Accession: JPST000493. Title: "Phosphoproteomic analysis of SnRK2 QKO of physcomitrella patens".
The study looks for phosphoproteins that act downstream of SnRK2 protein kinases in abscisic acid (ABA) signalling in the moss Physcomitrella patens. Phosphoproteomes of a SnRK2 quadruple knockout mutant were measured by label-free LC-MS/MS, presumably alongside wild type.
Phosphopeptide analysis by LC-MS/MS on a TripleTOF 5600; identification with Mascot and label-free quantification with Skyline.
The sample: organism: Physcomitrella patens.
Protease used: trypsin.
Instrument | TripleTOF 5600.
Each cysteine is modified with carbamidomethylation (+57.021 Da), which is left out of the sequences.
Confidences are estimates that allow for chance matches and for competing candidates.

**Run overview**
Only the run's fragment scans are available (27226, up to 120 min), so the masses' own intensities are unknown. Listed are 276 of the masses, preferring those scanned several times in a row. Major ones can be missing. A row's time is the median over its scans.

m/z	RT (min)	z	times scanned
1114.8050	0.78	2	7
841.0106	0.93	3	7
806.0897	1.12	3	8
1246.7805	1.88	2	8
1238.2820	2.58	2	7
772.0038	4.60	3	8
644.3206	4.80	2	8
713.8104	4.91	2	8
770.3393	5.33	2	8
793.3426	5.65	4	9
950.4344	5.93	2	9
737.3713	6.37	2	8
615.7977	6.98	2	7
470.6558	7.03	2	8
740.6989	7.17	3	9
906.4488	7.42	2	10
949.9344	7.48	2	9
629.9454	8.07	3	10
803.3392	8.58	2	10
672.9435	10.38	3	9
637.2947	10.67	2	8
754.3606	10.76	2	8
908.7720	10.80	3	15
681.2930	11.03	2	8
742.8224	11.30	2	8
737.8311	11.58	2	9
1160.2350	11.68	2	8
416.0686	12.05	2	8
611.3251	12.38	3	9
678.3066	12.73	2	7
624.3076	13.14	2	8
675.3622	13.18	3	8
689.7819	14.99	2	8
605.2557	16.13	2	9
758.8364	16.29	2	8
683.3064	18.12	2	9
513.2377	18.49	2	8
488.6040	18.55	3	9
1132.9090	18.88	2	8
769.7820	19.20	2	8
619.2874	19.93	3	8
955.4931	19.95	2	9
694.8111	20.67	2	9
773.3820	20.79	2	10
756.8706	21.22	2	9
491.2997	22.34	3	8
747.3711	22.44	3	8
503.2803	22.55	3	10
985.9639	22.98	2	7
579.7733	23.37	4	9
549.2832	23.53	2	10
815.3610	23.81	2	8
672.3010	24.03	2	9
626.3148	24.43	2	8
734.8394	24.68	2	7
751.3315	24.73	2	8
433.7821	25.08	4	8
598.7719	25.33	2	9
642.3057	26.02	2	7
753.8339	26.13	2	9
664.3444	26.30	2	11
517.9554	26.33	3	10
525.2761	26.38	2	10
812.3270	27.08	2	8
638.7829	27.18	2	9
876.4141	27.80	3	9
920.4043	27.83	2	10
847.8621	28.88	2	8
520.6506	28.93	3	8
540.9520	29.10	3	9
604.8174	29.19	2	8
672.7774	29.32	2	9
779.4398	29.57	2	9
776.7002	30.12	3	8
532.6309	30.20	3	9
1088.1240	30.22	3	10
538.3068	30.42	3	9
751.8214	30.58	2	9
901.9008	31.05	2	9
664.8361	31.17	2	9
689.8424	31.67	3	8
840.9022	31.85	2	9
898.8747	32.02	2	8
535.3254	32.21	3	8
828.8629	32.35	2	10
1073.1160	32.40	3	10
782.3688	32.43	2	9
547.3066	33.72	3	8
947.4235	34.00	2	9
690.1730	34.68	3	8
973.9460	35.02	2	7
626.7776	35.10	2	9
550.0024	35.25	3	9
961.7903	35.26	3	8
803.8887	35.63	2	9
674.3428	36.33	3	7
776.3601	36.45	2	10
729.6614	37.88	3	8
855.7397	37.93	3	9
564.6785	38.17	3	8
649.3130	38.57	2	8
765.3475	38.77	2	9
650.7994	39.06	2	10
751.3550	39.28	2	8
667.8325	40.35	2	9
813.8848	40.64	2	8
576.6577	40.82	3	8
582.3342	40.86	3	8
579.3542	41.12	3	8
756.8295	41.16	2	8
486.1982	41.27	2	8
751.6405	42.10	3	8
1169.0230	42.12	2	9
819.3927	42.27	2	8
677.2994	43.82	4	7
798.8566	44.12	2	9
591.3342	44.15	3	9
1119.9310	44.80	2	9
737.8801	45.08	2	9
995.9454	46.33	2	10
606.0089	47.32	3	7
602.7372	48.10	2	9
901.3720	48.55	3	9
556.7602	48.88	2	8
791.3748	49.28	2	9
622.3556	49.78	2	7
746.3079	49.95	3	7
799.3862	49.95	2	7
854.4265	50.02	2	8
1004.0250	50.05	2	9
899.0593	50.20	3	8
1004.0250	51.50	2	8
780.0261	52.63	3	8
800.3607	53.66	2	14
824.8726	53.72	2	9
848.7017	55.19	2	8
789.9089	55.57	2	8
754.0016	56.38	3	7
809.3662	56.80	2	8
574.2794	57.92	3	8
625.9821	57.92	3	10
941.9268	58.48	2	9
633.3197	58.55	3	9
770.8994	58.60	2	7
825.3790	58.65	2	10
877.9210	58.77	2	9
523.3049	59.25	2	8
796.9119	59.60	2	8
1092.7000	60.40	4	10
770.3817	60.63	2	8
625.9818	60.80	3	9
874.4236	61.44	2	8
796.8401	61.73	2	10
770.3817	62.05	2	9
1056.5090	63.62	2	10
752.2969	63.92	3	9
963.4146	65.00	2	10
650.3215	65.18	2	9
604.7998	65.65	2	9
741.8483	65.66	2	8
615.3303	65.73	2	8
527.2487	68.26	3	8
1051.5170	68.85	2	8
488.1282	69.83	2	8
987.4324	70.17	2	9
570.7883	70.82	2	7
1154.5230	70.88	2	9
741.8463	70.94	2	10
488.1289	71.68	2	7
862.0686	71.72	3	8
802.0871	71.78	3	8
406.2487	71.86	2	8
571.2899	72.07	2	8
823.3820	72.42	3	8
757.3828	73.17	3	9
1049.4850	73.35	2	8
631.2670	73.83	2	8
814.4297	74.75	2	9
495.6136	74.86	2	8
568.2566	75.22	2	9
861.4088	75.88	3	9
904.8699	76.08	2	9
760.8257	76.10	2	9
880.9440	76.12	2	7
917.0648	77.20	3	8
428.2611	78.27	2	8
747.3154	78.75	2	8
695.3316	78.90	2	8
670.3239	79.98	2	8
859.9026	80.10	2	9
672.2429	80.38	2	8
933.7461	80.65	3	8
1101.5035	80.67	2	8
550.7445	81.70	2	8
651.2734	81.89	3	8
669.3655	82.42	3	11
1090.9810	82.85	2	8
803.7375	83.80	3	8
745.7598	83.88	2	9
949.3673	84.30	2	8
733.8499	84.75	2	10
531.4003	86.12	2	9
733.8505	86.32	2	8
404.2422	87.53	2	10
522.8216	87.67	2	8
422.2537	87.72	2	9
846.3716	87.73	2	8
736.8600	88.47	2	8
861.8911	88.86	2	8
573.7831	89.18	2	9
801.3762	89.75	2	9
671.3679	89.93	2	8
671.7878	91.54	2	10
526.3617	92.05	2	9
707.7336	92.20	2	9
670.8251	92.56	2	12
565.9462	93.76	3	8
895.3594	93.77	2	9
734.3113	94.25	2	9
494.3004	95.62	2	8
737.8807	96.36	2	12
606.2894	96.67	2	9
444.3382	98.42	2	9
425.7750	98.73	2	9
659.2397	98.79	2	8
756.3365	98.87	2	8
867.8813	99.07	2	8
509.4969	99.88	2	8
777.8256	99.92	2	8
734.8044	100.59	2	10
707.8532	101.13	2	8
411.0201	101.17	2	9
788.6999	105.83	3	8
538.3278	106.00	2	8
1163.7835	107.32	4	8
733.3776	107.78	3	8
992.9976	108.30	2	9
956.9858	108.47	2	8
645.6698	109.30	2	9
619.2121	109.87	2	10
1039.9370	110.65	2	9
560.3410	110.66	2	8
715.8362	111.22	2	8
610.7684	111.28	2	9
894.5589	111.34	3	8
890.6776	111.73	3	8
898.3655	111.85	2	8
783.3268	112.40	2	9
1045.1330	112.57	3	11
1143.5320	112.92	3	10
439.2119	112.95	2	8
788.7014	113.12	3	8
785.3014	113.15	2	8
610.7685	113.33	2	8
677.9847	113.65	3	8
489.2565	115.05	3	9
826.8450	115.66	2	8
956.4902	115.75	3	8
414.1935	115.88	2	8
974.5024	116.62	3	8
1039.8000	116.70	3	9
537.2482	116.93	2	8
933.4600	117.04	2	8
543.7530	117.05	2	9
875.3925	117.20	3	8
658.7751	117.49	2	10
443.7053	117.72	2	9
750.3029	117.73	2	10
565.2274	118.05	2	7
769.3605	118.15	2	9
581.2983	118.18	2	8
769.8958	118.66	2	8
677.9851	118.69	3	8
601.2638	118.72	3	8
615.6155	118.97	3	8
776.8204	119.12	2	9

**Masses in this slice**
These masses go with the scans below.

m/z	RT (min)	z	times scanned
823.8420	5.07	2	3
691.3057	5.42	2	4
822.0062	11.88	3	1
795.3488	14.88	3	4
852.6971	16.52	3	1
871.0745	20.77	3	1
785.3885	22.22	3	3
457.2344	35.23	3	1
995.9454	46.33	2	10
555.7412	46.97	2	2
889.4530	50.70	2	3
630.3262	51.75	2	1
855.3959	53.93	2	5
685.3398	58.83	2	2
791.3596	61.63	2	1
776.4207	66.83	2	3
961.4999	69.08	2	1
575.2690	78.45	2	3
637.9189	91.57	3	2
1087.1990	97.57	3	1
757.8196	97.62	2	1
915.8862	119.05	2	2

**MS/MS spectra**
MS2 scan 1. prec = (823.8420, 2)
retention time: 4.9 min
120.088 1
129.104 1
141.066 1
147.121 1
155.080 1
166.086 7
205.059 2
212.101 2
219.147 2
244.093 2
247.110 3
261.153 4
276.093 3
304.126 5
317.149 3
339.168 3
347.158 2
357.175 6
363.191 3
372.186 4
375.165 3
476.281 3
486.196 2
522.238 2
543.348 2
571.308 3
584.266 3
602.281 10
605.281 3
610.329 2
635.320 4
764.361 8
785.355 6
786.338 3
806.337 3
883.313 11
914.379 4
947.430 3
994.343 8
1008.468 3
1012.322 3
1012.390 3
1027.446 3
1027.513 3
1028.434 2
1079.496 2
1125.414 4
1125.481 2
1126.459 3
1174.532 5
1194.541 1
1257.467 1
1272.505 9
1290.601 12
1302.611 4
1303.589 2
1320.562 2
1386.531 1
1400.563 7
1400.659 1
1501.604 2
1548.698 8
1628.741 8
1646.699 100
Peptide: VM[Oxidation]GAFLEGGS[Phospho]PDENK, 0.99
Assigned peaks: 261.15 = y2; 602.28 = y5; 883.31 = y8; 1272.51 = y11; 1400.56 = y13; 247.11 = b2; 304.13 = b3; 375.17 = b4; 522.24 = b5; 635.32 = b6; 764.36 = b7; 1257.47 = b12; 1386.53 = b13; 372.19 = y3-H2O; 584.27 = y5-H2O; 785.36 = y8-H3PO4; 914.38 = y9-H3PO4; 994.34 = y9-H2O; 1027.45 = y10-H3PO4; 1174.53 = y11-H3PO4; 1302.61 = y13-H3PO4; 947.43 = b10-H3PO4; 244.09 = EGG internal; 357.18 = LEGG internal

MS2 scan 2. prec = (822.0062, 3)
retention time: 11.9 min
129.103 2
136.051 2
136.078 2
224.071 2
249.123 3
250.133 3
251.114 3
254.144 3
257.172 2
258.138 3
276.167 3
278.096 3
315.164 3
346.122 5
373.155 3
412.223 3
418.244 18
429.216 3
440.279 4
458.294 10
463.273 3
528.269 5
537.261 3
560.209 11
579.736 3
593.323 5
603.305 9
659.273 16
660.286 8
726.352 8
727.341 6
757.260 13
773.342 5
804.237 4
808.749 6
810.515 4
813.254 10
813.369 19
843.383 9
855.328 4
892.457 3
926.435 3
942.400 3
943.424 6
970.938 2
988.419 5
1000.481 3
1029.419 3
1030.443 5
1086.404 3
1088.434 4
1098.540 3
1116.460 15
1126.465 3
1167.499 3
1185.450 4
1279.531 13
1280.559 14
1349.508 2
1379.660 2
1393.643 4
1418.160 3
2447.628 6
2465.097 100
Peptide: S[Phospho]QSM[Oxidation]GAVSNQVYSSESST[Phospho]PTLK, 0.35; else SQS[Phospho]M[Oxidation]GAVSNQVYSSESST[Phospho]PTLK, 0.15; else S[Phospho]QSM[Oxidation]GAVSNQVYSSESS[Phospho]TPTLK, 0.15; else S[Phospho]QSM[Oxidation]GAVSNQVYSSES[Phospho]STPTLK, 0.10; else none of these, 0.25
The peaks do not settle the modification site.
Assigned peaks, taking the likeliest candidate: 458.29 = y4; 726.35 = y6; 813.37 = y7; 942.40 = y8; 1116.46 = y10; 1279.53 = y11; 757.26 = b7; 1086.40 = b10; 1185.45 = b11; 129.10 = y1-H2O; 440.28 = y4-H2O; 560.21 = b6-H3PO4; 659.27 = b7-H3PO4; 988.42 = b10-H3PO4; 315.16 = GAVS internal; 136.08 = Y immonium

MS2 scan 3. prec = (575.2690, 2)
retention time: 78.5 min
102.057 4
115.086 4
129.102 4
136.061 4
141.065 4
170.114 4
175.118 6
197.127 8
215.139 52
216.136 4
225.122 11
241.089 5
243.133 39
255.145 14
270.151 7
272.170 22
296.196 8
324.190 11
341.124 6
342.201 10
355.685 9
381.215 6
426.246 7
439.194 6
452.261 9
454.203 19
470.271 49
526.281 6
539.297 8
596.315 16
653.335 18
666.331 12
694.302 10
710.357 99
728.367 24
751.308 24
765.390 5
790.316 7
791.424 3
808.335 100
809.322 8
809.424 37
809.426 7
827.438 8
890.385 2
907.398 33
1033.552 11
Peptide: ELVGGGS[Phospho]PTPR, 0.99
Assigned peaks: 175.12 = y1; 272.17 = y2; 470.27 = y4; 751.31 = y7; 808.34 = y8; 907.40 = y9; 454.20 = y9²⁺; 243.13 = b2; 342.20 = b3; 255.15 = y2-NH3; 452.26 = y4-H2O; 539.30 = y5-H3PO4; 270.15 = y5-H3PO4²⁺; 596.32 = y6-H3PO4; 653.34 = y7-H3PO4; 710.36 = y8-H3PO4; 790.32 = y8-H2O; 355.69 = y8-H3PO4²⁺; 809.43 = y9-H3PO4; 225.12 = b2-H2O; 324.19 = b3-H2O; 381.22 = b4-H2O; 102.06 = a1; 215.14 = a2; 526.28 = prec-H3PO4²⁺

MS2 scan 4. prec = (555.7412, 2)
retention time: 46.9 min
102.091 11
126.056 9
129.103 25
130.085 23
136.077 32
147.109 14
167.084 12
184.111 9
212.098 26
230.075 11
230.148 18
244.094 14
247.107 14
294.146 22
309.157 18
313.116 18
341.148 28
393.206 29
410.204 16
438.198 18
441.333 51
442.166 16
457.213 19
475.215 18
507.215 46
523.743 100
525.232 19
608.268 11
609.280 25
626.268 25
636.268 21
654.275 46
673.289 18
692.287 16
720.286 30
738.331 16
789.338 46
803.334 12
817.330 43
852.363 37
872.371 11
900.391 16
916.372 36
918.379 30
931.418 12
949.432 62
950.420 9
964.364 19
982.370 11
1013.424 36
Peptide: PPNESEYM[Oxidation]K, 0.99
Assigned peaks: 294.15 = y2; 457.21 = y3; 673.29 = y5; 916.37 = y7; 1013.42 = y8; 507.22 = y8²⁺; 309.16 = b3; 438.20 = b4; 525.23 = b5; 654.28 = b6; 817.33 = b7; 964.36 = b8; 129.10 = y1-H2O; 130.09 = y1-NH3; 738.33 = y6-CH4SO; 949.43 = y8-CH4SO; 475.22 = y8-CH4SO²⁺; 636.27 = b6-H2O; 410.20 = a4; 789.34 = a7; 523.74 = prec-CH4SO²⁺; 341.15 = PNE internal; 720.29 = PNESEY internal; 136.08 = Y immonium

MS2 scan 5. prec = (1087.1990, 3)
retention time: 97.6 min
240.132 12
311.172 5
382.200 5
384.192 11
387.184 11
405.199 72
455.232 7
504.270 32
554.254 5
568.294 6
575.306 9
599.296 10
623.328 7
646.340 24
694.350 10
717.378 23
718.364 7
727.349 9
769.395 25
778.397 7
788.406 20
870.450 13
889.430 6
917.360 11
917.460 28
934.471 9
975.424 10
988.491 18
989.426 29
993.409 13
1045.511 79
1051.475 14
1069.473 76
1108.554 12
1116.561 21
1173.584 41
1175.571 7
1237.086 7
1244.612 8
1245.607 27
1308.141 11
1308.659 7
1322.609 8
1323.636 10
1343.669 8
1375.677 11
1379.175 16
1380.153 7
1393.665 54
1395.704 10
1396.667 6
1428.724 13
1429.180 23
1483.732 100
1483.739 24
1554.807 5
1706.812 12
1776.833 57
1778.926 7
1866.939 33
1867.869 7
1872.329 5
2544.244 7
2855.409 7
Peptide: LQEDLGITAM[Oxidation]SFAPSGAAPAAAGAGAEAAAAVEEK, 0.99
Assigned peaks: 405.20 = y3; 504.27 = y4; 575.31 = y5; 646.34 = y6; 717.38 = y7; 788.41 = y8; 917.46 = y9; 988.49 = y10; 1045.51 = y11; 1116.56 = y12; 1173.58 = y13; 1244.61 = y14; 1483.74 = y17; 1554.81 = y18; 1866.94 = y22; 599.30 = b5; 769.40 = b7; 870.45 = b8; 1175.57 = b11; 1322.61 = b12; 1393.67 = b13; 1776.83 = b18; 2855.41 = b32; 387.18 = y3-H2O; 1237.09 = y28-H2O²⁺; 1379.18 = y31-NH3²⁺; 1375.68 = b13-H2O; 240.13 = AAP internal; 311.17 = AAPA internal

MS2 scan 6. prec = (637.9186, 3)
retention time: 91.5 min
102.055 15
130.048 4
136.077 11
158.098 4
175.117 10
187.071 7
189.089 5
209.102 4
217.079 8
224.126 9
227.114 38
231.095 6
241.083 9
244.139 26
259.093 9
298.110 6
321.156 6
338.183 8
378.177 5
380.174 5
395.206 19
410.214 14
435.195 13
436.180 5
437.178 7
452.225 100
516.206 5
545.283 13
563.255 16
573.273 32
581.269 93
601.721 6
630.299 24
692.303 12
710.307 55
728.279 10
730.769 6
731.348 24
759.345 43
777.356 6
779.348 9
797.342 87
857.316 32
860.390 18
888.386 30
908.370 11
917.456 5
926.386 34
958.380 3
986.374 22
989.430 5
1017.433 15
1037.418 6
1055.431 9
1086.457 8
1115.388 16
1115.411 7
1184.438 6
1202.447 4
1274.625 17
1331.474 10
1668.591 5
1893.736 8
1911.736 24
Peptide: SRPS[Phospho]YGEEESEEGGYR, 0.98
Assigned peaks: 175.12 = y1; 338.18 = y2; 395.21 = y3; 452.23 = y4; 581.27 = y5; 710.31 = y6; 797.34 = y7; 926.39 = y8; 1055.43 = y9; 1668.59 = y14; 244.14 = b2; 728.28 = b6; 857.32 = b7; 986.37 = b8; 1115.41 = b9; 1202.45 = b10; 601.72 = b10²⁺; 1331.47 = b11; 730.77 = b12²⁺; 321.16 = y2-NH3; 378.18 = y3-NH3; 435.20 = y4-NH3; 563.26 = y5-H2O; 692.30 = y6-H2O; 908.37 = y8-H2O; 1037.42 = y9-H2O; 227.11 = b2-NH3; 410.21 = b4-H3PO4; 573.27 = b5-H3PO4; 630.30 = b6-H3PO4; 759.35 = b7-H3PO4; 380.17 = b7-H3PO4²⁺; 888.39 = b8-H3PO4; 1017.43 = b9-H3PO4; 1184.44 = b10-H2O; 1911.74 = prec; 187.07 = GE internal; 241.08 = EE-H2O internal; 259.09 = EE internal; 102.06 = E immonium; 136.08 = Y immonium

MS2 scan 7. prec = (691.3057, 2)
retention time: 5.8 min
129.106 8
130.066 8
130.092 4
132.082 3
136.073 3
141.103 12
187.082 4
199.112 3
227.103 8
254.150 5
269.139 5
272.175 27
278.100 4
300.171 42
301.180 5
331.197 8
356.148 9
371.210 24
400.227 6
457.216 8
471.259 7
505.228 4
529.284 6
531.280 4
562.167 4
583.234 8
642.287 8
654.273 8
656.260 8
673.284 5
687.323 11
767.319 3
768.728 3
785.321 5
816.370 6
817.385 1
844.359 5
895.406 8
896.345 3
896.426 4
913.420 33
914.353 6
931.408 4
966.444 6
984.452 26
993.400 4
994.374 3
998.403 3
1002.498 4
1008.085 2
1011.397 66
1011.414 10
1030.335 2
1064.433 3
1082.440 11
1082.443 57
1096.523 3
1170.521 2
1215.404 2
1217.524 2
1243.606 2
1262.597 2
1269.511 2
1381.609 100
Peptide: LWAPEESAS[Phospho]PSK, 0.95
Assigned peaks: 331.20 = y3; 656.26 = y6; 785.32 = y7; 914.35 = y8; 1011.40 = y9; 1082.44 = y10; 300.17 = b2; 371.21 = b3; 471.26 = y5-H3PO4; 687.32 = y7-H3PO4; 816.37 = y8-H3PO4; 896.35 = y8-H2O; 913.42 = y9-H3PO4; 993.40 = y9-H2O; 994.37 = y9-NH3; 457.22 = y9-H3PO4²⁺; 984.45 = y10-H3PO4; 1064.43 = y10-H2O; 1170.52 = y11-H3PO4; 272.18 = a2; 1381.61 = prec; 227.10 = PE internal; 356.15 = PEE internal

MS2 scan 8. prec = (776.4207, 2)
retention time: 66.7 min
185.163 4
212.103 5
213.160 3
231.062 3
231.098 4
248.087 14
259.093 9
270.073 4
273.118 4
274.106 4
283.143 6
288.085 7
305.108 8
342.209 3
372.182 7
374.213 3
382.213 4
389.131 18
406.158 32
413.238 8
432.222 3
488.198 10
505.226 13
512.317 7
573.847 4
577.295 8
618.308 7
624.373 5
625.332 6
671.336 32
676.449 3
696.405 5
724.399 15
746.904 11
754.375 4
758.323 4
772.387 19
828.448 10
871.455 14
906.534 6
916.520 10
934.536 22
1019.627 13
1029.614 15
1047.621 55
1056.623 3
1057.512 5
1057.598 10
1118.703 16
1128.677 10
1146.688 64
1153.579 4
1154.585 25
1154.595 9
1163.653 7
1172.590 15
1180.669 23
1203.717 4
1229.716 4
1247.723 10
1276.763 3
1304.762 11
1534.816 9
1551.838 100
Peptide: EEIPRVPIIVTGND, 0.99
Assigned peaks: 248.09 = y2; 305.11 = y3; 406.16 = y4; 505.23 = y5; 618.31 = y6; 828.45 = y8; 1180.67 = y11; 259.09 = b2; 372.18 = b3; 625.33 = b5; 724.40 = b6; 934.54 = b8; 1047.62 = b9; 1146.69 = b10; 573.85 = b10²⁺; 1247.72 = b11; 624.37 = b11²⁺; 1304.76 = b12; 231.06 = y2-NH3; 288.09 = y3-NH3; 389.13 = y4-NH3; 488.20 = y5-NH3; 1163.65 = y11-NH3; 916.52 = b8-H2O; 1029.61 = b9-H2O; 1128.68 = b10-H2O; 1229.72 = b11-H2O; 231.10 = a2; 696.41 = a6; 1019.63 = a9; 1276.76 = a12; 1551.84 = prec; 185.16 = IV-CO internal; 213.16 = IV internal; 273.12 = TGN internal; 676.45 = PRVPII internal

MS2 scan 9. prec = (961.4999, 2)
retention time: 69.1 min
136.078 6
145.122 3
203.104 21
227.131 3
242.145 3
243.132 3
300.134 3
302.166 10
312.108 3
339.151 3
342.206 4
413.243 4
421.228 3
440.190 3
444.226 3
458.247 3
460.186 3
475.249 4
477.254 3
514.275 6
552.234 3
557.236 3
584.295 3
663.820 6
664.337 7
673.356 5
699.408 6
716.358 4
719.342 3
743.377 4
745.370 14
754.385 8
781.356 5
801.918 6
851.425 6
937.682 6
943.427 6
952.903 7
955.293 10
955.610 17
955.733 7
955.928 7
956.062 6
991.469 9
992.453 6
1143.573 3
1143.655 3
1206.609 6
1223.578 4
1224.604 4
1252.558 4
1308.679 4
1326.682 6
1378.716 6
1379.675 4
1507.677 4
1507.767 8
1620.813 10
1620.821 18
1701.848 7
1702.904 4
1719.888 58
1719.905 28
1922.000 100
Peptide: ELVATGKPEAFGGSYLVPS, 0.70; else none of these, 0.30
Assigned peaks: 203.10 = y2; 302.17 = y3; 1223.58 = y12; 243.13 = b2; 342.21 = b3; 413.24 = b4; 699.41 = b7; 1507.77 = b15; 754.39 = b15²⁺; 1620.82 = b16; 1719.89 = b17; 1326.68 = b14-H2O; 664.34 = b14-NH3²⁺; 745.37 = b15-H2O²⁺; 801.92 = b16-H2O²⁺; 1702.90 = b17-NH3; 1922.00 = prec; 136.08 = Y immonium

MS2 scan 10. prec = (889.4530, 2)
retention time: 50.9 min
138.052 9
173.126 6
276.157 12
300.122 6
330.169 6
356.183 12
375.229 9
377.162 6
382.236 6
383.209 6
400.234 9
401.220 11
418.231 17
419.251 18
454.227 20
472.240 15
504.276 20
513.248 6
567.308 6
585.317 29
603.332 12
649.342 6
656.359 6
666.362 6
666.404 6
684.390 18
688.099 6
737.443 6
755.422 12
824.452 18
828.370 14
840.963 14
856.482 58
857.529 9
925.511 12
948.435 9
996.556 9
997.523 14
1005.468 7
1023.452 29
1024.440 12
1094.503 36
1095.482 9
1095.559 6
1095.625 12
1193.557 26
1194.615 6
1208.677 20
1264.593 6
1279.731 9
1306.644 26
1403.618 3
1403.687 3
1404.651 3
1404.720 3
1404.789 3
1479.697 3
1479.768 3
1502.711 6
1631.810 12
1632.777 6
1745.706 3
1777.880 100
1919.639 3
Peptide: TVEAALVAS[Phospho]PGVVEVEK, 0.99
Assigned peaks: 276.16 = y2; 375.23 = y3; 504.28 = y4; 603.33 = y5; 856.48 = y8; 1094.50 = y10; 1306.64 = y12; 330.17 = b3; 472.24 = b5; 585.32 = b6; 684.39 = b7; 755.42 = b8; 1403.69 = b14; 1631.81 = b16; 925.51 = y9-H3PO4; 1005.47 = y9-H2O; 996.56 = y10-H3PO4; 1095.63 = y11-H3PO4; 1208.68 = y12-H3PO4; 1279.73 = y13-H3PO4; 454.23 = b5-H2O; 567.31 = b6-H2O; 824.45 = b9-H3PO4; 1404.79 = b15-H3PO4; 173.13 = a2

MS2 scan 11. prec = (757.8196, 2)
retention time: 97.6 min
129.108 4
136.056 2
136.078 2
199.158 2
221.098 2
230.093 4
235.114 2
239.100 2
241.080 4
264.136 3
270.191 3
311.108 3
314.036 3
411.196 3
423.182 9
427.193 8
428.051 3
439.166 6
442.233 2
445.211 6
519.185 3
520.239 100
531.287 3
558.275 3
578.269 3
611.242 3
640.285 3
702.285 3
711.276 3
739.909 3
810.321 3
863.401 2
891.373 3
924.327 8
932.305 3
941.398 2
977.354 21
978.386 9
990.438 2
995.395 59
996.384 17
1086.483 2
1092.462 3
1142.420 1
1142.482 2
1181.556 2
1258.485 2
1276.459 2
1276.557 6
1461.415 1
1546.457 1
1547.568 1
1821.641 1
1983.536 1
Peptide: M[Oxidation]YQGGAGGEGAPPSYG, 0.40; else none of these, 0.60
Assigned peaks: 239.10 = y2; 423.18 = y4; 520.24 = y5; 891.37 = y10; 311.11 = b2; 439.17 = b3; 995.40 = b11; 1092.46 = b12; 445.21 = PPSY internal; 136.08 = Y immonium

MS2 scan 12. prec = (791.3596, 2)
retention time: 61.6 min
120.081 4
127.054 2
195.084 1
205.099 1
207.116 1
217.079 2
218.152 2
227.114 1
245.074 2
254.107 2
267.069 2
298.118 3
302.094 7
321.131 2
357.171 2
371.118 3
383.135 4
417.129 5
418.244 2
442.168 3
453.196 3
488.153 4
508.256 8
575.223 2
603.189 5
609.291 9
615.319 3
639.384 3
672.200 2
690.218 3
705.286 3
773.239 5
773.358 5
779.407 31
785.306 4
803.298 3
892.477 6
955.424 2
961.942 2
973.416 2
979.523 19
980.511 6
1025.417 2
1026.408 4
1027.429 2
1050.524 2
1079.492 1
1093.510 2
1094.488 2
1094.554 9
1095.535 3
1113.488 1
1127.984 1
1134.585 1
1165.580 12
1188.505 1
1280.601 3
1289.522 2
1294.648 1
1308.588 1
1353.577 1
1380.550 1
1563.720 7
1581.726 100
Peptide: N[Deamidated]GEDADSLGLTGFER, 0.90
Assigned peaks: 508.26 = y4; 609.29 = y5; 779.41 = y7; 892.48 = y8; 979.52 = y9; 1094.55 = y10; 1165.58 = y11; 1280.60 = y12; 302.09 = b3; 417.13 = b4; 488.15 = b5; 603.19 = b6; 690.22 = b7; 803.30 = b8; 973.42 = b10; 672.20 = b7-H2O; 785.31 = b8-H2O; 1113.49 = b12-H2O; 120.08 = F immonium

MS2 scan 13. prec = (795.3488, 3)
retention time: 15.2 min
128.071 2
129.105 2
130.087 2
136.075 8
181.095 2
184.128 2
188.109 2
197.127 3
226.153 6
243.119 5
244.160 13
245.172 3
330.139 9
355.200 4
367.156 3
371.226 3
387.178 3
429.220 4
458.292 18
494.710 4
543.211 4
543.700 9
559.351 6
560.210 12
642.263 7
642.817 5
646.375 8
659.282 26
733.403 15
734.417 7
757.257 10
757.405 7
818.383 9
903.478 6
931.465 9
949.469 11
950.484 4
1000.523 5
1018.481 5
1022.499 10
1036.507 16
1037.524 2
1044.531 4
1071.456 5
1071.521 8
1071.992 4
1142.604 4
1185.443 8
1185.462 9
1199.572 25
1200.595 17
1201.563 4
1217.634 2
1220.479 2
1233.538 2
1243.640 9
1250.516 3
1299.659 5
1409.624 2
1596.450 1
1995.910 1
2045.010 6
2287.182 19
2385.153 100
Peptide: S[Phospho]QSM[Oxidation]GAVSNQVYSSESSTPTLK, 0.65; else SQS[Phospho]M[Oxidation]GAVSNQVYSSESSTPTLK, 0.20
The peaks do not settle the modification site.
Assigned peaks, taking the likeliest candidate: 458.29 = y4; 559.35 = y5; 646.38 = y6; 733.40 = y7; 949.47 = y9; 1036.51 = y10; 1199.57 = y11; 757.26 = b7; 1185.46 = b11; 130.09 = y1-NH3; 931.47 = y9-H2O; 1018.48 = y10-H2O; 560.21 = b6-H3PO4; 659.28 = b7-H3PO4; 1250.52 = b12-H3PO4; 330.14 = SNQ internal; 136.08 = Y immonium

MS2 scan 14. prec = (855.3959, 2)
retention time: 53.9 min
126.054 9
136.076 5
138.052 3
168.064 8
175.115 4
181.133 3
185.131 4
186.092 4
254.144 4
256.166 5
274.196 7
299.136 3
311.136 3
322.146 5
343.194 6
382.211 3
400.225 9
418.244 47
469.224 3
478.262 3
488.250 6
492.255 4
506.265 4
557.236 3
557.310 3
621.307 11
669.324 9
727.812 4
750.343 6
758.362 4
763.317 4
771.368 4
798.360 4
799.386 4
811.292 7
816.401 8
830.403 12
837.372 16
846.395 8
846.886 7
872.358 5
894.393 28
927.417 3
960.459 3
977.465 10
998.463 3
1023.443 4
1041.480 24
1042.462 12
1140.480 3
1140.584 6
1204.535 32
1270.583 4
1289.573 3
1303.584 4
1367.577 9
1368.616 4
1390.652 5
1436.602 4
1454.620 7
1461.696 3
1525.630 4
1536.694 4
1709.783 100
Peptide: ALASYYFGSEEAM[Oxidation]VR, 0.99
Assigned peaks: 175.12 = y1; 492.26 = y4; 621.31 = y5; 750.34 = y6; 837.37 = y7; 894.39 = y8; 1041.48 = y9; 1204.54 = y10; 1367.58 = y11; 1454.62 = y12; 727.81 = y12²⁺; 185.13 = b2; 256.17 = b3; 343.19 = b4; 506.27 = b5; 669.32 = b6; 816.40 = b7; 960.46 = b9; 1289.57 = b12; 1436.60 = b13; 830.40 = y8-CH4SO; 977.47 = y9-CH4SO; 1023.44 = y9-H2O; 488.25 = b5-H2O; 478.26 = a5; 846.40 = prec-H2O²⁺; 846.89 = prec-NH3²⁺; 1709.78 = prec; 311.14 = YF internal; 136.08 = Y immonium

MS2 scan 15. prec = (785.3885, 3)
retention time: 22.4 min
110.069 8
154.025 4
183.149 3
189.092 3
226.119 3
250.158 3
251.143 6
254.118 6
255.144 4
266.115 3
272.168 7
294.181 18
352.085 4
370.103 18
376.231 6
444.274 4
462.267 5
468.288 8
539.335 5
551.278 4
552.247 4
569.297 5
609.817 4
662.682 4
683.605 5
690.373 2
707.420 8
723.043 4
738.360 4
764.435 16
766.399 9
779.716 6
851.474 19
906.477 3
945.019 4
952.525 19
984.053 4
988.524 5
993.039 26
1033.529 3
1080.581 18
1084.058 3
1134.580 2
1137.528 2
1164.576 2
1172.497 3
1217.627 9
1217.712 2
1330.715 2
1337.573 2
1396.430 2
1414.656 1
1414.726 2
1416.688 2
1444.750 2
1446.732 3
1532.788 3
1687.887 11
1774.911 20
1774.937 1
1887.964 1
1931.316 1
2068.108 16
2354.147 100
Peptide: S[Phospho]TTPISGVSNLHQTSGPAAPVPR, 0.65; else STT[Phospho]PISGVSNLHQTSGPAAPVPR, 0.20; else ST[Phospho]TPISGVSNLHQTSGPAAPVPR, 0.10
The peaks do not settle the modification site.
Assigned peaks, taking the likeliest candidate: 272.17 = y2; 468.29 = y4; 539.34 = y5; 707.42 = y7; 764.44 = y8; 851.47 = y9; 952.53 = y10; 1080.58 = y11; 1217.63 = y12; 1330.72 = y13; 1444.75 = y14; 766.40 = y15²⁺; 1687.89 = y17; 1774.91 = y18; 993.04 = y20²⁺; 370.10 = b3; 1137.53 = b11; 255.14 = y2-NH3; 2068.11 = y21-H2O; 352.09 = b3-H2O; 569.30 = b6-H3PO4; 779.72 = prec-NH3³⁺; 2354.15 = prec; 226.12 = GPA internal; 294.18 = PVP internal; 110.07 = H immonium

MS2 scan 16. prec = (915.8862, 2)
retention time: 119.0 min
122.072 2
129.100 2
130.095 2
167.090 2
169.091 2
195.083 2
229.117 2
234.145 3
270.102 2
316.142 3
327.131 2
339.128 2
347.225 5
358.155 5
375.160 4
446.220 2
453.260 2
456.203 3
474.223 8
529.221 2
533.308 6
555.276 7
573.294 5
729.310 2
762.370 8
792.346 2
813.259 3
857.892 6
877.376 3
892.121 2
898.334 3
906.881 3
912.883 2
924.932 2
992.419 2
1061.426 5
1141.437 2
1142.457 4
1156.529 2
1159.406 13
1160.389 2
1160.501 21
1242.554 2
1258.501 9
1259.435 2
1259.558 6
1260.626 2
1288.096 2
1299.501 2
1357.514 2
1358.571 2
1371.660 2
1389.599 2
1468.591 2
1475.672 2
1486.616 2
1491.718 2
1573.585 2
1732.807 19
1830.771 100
Peptide: VSASEVVS[Phospho]DDGGDGELSK, 0.99
Assigned peaks: 234.15 = y2; 347.23 = y3; 762.37 = y8; 877.38 = y9; 992.42 = y10; 1159.41 = y11; 1258.50 = y12; 1486.62 = y14; 474.22 = b5; 573.29 = b6; 1061.43 = y11-H3PO4; 1160.50 = y12-H3PO4; 1259.56 = y13-H3PO4; 1468.59 = y14-H2O; 1475.67 = y15-H3PO4; 456.20 = b5-H2O; 555.28 = b6-H2O; 906.88 = prec-H2O²⁺; 1830.77 = prec

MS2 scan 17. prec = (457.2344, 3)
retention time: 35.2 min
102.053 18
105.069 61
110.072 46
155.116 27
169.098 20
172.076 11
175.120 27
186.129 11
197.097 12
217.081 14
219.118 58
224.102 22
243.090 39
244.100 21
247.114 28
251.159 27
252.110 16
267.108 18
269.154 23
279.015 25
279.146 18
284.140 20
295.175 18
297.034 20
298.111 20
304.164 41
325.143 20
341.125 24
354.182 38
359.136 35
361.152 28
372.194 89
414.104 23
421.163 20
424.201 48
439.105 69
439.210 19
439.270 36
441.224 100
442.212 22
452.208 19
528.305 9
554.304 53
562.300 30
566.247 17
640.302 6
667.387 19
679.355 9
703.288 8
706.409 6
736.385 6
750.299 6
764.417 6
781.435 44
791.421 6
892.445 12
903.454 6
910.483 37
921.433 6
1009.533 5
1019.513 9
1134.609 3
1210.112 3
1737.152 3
Peptide: M[Oxidation]VNVENLIHER, 0.99
Assigned peaks: 175.12 = y1; 304.16 = y2; 441.22 = y3; 554.30 = y4; 667.39 = y5; 781.44 = y6; 910.48 = y7; 1009.53 = y8; 562.30 = y9²⁺; 247.11 = b2; 361.15 = b3; 424.20 = y3-NH3; 764.42 = y6-NH3; 442.21 = b4-H2O; 219.12 = a2; 110.07 = H immonium

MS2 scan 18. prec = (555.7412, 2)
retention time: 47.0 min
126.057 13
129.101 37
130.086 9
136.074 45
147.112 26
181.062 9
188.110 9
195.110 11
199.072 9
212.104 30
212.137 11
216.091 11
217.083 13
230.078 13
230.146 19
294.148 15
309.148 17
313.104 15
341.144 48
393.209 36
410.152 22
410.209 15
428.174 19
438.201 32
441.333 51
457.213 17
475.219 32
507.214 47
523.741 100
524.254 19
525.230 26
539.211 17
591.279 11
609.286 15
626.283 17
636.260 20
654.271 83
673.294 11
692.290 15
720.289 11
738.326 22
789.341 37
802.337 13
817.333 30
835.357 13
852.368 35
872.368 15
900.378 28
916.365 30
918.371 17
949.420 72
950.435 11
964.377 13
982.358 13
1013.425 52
The same precursor as scan 4 and at about the same time. Shared peaks include scan 4's b7, b8, y2, y3, y5, y7, y8 and y8²⁺.
Peptide: PPNESEYM[Oxidation]K, 0.99
Assigned peaks: 147.11 = y1; 294.15 = y2; 457.21 = y3; 673.29 = y5; 802.34 = y6; 916.37 = y7; 1013.43 = y8; 507.21 = y8²⁺; 195.11 = b2; 438.20 = b4; 525.23 = b5; 654.27 = b6; 817.33 = b7; 964.38 = b8; 129.10 = y1-H2O; 130.09 = y1-NH3; 609.29 = y5-CH4SO; 738.33 = y6-CH4SO; 852.37 = y7-CH4SO; 949.42 = y8-CH4SO; 475.22 = y8-CH4SO²⁺; 636.26 = b6-H2O; 900.38 = b8-CH4SO; 789.34 = a7; 523.74 = prec-CH4SO²⁺; 341.14 = PNE internal; 428.17 = PNES internal; 136.07 = Y immonium

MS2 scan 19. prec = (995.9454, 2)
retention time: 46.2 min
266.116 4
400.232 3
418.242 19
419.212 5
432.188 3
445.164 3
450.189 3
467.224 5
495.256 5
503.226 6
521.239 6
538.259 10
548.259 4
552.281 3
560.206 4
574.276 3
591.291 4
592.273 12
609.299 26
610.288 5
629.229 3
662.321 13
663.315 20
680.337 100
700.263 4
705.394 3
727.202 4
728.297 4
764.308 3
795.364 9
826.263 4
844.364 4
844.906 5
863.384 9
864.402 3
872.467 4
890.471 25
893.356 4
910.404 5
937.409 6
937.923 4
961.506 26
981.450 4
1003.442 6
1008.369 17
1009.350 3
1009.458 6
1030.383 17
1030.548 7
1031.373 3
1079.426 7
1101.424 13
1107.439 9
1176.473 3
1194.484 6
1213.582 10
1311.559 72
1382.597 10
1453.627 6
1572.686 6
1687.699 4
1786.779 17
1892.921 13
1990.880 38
Peptide: QGPPSAAAPIAS[Phospho]PM[Oxidation]AEDVSV, 0.99
Assigned peaks: 419.21 = y4; 548.26 = y5; 863.38 = y8; 1030.38 = y9; 1101.42 = y10; 1311.56 = y12; 1382.60 = y13; 1453.63 = y14; 467.22 = b5; 538.26 = b6; 609.30 = b7; 680.34 = b8; 890.47 = b10; 961.51 = b11; 1572.69 = b16; 1687.70 = b17; 1786.78 = b18; 1003.44 = y10-H3PO4; 1213.58 = y12-H3PO4; 266.12 = b3-NH3; 521.24 = b6-NH3; 591.29 = b7-H2O; 592.27 = b7-NH3; 662.32 = b8-H2O; 663.32 = b8-NH3; 872.47 = b10-H2O; 1030.55 = b12-H3PO4; 1990.88 = prec; 495.26 = PPSAAA internal; 560.21 = PM[Oxidation]AED internal

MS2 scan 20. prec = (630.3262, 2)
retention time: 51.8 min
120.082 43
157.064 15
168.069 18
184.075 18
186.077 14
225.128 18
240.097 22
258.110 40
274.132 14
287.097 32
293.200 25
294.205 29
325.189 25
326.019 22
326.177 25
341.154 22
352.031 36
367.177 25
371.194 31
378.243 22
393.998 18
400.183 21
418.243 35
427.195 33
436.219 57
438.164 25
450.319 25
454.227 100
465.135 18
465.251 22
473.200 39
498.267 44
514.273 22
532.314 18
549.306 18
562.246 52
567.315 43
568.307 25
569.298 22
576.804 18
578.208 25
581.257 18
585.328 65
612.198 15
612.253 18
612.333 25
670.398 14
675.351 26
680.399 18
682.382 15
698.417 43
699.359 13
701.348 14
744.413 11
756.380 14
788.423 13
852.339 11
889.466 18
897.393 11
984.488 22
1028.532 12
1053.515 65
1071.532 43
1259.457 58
Peptide: EGAITIIGGGDSVA, 0.99
Assigned peaks: 562.25 = y7; 788.42 = y9; 889.47 = y10; 258.11 = b3; 371.19 = b4; 585.33 = b6; 698.42 = b7; 984.49 = b11; 1071.53 = b12; 240.10 = b3-H2O; 454.23 = b5-H2O; 567.32 = b6-H2O; 680.40 = b7-H2O; 1053.52 = b12-H2O

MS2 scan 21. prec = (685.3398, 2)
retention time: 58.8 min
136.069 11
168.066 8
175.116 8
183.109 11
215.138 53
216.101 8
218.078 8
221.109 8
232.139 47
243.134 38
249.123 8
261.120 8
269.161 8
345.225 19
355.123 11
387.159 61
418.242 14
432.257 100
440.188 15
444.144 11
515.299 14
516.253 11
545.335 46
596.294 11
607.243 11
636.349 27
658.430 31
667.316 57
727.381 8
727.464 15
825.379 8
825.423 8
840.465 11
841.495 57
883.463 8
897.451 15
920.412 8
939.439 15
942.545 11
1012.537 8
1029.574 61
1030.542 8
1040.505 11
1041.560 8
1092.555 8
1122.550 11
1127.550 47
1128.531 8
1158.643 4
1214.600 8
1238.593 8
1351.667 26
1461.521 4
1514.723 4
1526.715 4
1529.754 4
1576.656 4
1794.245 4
Peptide: LESTNS[Phospho]LLSIGR, 0.99
Assigned peaks: 175.12 = y1; 232.14 = y2; 345.23 = y3; 432.26 = y4; 545.34 = y5; 658.43 = y6; 825.42 = y7; 1040.51 = y9; 1127.55 = y10; 243.13 = b2; 841.50 = y8-H3PO4; 942.55 = y9-H3PO4; 1029.57 = y10-H3PO4; 1238.59 = y11-H2O; 920.41 = b8-H2O; 215.14 = a2; 636.35 = prec-H3PO4²⁺

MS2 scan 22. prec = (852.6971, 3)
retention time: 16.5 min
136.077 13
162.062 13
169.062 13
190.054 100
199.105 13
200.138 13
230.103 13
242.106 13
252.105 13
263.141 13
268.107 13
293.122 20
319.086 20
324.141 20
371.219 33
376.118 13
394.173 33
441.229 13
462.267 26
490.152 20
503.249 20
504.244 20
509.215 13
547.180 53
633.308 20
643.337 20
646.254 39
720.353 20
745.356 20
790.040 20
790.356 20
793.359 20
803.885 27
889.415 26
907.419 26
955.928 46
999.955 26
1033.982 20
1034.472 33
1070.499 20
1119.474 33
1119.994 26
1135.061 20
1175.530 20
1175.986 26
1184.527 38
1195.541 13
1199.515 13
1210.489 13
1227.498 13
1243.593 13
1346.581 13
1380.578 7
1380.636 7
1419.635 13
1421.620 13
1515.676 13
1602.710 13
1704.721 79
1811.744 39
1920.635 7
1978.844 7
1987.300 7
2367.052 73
Peptide: [Acetyl]-M[Oxidation]EGNGVVAVYHNNGSGLS[Phospho]ENQNK, 0.55; else [Acetyl]-M[Oxidation]EGNGVVAVYHNNGS[Phospho]GLSENQNK, 0.30; else none of these, 0.15
The peaks do not settle the modification site.
Assigned peaks, taking the likeliest candidate: 503.25 = y4; 1227.50 = y11; 1811.74 = y16; 955.93 = y17²⁺; 1033.98 = y19²⁺; 2367.05 = y22; 190.05 = b1; 376.12 = b3; 490.15 = b4; 547.18 = b5; 646.25 = b6; 1210.49 = y11-NH3; 1380.64 = y13-H3PO4; 1070.50 = y21-H3PO4²⁺; 1175.53 = y22-NH3²⁺; 136.08 = Y immonium

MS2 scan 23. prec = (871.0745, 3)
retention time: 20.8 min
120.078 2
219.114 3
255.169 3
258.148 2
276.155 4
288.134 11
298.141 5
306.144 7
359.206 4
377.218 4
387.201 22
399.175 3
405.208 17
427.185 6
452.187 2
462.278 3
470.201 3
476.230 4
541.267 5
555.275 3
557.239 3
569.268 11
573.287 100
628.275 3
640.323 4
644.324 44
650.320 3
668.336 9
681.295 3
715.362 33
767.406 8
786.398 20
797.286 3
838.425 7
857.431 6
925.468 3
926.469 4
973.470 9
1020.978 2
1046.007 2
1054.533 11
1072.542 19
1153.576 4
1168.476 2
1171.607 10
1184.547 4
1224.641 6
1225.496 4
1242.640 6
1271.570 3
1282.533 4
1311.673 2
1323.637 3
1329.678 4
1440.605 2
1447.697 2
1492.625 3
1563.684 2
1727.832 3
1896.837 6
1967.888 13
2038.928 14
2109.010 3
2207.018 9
Peptide: FASVPSGGGGGVVVASGGGSS[Phospho]AAAAPAEEK, 0.65; else FASVPSGGGGGVVVASGGGS[Phospho]SAAAAPAEEK, 0.30
The peaks do not settle the modification site.
Assigned peaks, taking the likeliest candidate: 276.16 = y2; 476.23 = y4; 573.29 = y5; 644.32 = y6; 715.36 = y7; 786.40 = y8; 857.43 = y9; 1168.48 = y12; 1225.50 = y13; 1282.53 = y14; 1440.61 = y16; 219.11 = b2; 306.14 = b3; 405.21 = b4; 973.47 = b12; 1072.54 = b13; 1171.61 = b14; 1242.64 = b15; 1329.68 = b16; 1896.84 = b23; 1967.89 = b24; 2038.93 = b25; 2207.02 = b27; 258.15 = y2-H2O; 555.28 = y5-H2O; 926.47 = y10-H3PO4; 1184.55 = y14-H3PO4; 1271.57 = y15-H3PO4; 288.13 = b3-H2O; 387.20 = b4-H2O; 1054.53 = b13-H2O; 1224.64 = b15-H2O; 1311.67 = b16-H2O; 1727.83 = b22-H3PO4; 2109.01 = b27-H3PO4; 377.22 = a4; 838.43 = prec-H3PO4³⁺; 298.14 = PAE internal; 427.19 = PAEE internal

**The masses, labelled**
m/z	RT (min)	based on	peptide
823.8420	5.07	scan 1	VM[Oxidation]GAFLEGGS[Phospho]PDENK
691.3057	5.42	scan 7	LWAPEESAS[Phospho]PSK
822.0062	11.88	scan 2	S[Phospho]QSM[Oxidation]GAVSNQVYSSESST[Phospho]PTLK (only a guess)
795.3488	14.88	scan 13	S[Phospho]QSM[Oxidation]GAVSNQVYSSESSTPTLK (site uncertain)
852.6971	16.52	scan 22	[Acetyl]-M[Oxidation]EGNGVVAVYHNNGSGLS[Phospho]ENQNK (site uncertain)
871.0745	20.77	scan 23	FASVPSGGGGGVVVASGGGSS[Phospho]AAAAPAEEK (site uncertain)
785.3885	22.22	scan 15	S[Phospho]TTPISGVSNLHQTSGPAAPVPR (site uncertain)
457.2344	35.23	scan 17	M[Oxidation]VNVENLIHER
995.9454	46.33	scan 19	QGPPSAAAPIAS[Phospho]PM[Oxidation]AEDVSV
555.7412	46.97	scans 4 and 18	PPNESEYM[Oxidation]K
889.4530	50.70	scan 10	TVEAALVAS[Phospho]PGVVEVEK
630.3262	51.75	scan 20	EGAITIIGGGDSVA
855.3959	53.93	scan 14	ALASYYFGSEEAM[Oxidation]VR
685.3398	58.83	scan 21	LESTNS[Phospho]LLSIGR
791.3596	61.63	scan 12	N[Deamidated]GEDADSLGLTGFER
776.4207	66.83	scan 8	EEIPRVPIIVTGND
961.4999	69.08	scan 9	ELVATGKPEAFGGSYLVPS (uncertain)
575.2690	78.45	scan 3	ELVGGGS[Phospho]PTPR
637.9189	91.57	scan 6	SRPS[Phospho]YGEEESEEGGYR
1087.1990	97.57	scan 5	LQEDLGITAM[Oxidation]SFAPSGAAPAAAGAGAEAAAAVEEK
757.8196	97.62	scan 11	M[Oxidation]YQGGAGGEGAPPSYG (only a guess)
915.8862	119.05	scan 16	VSASEVVS[Phospho]DDGGDGELSK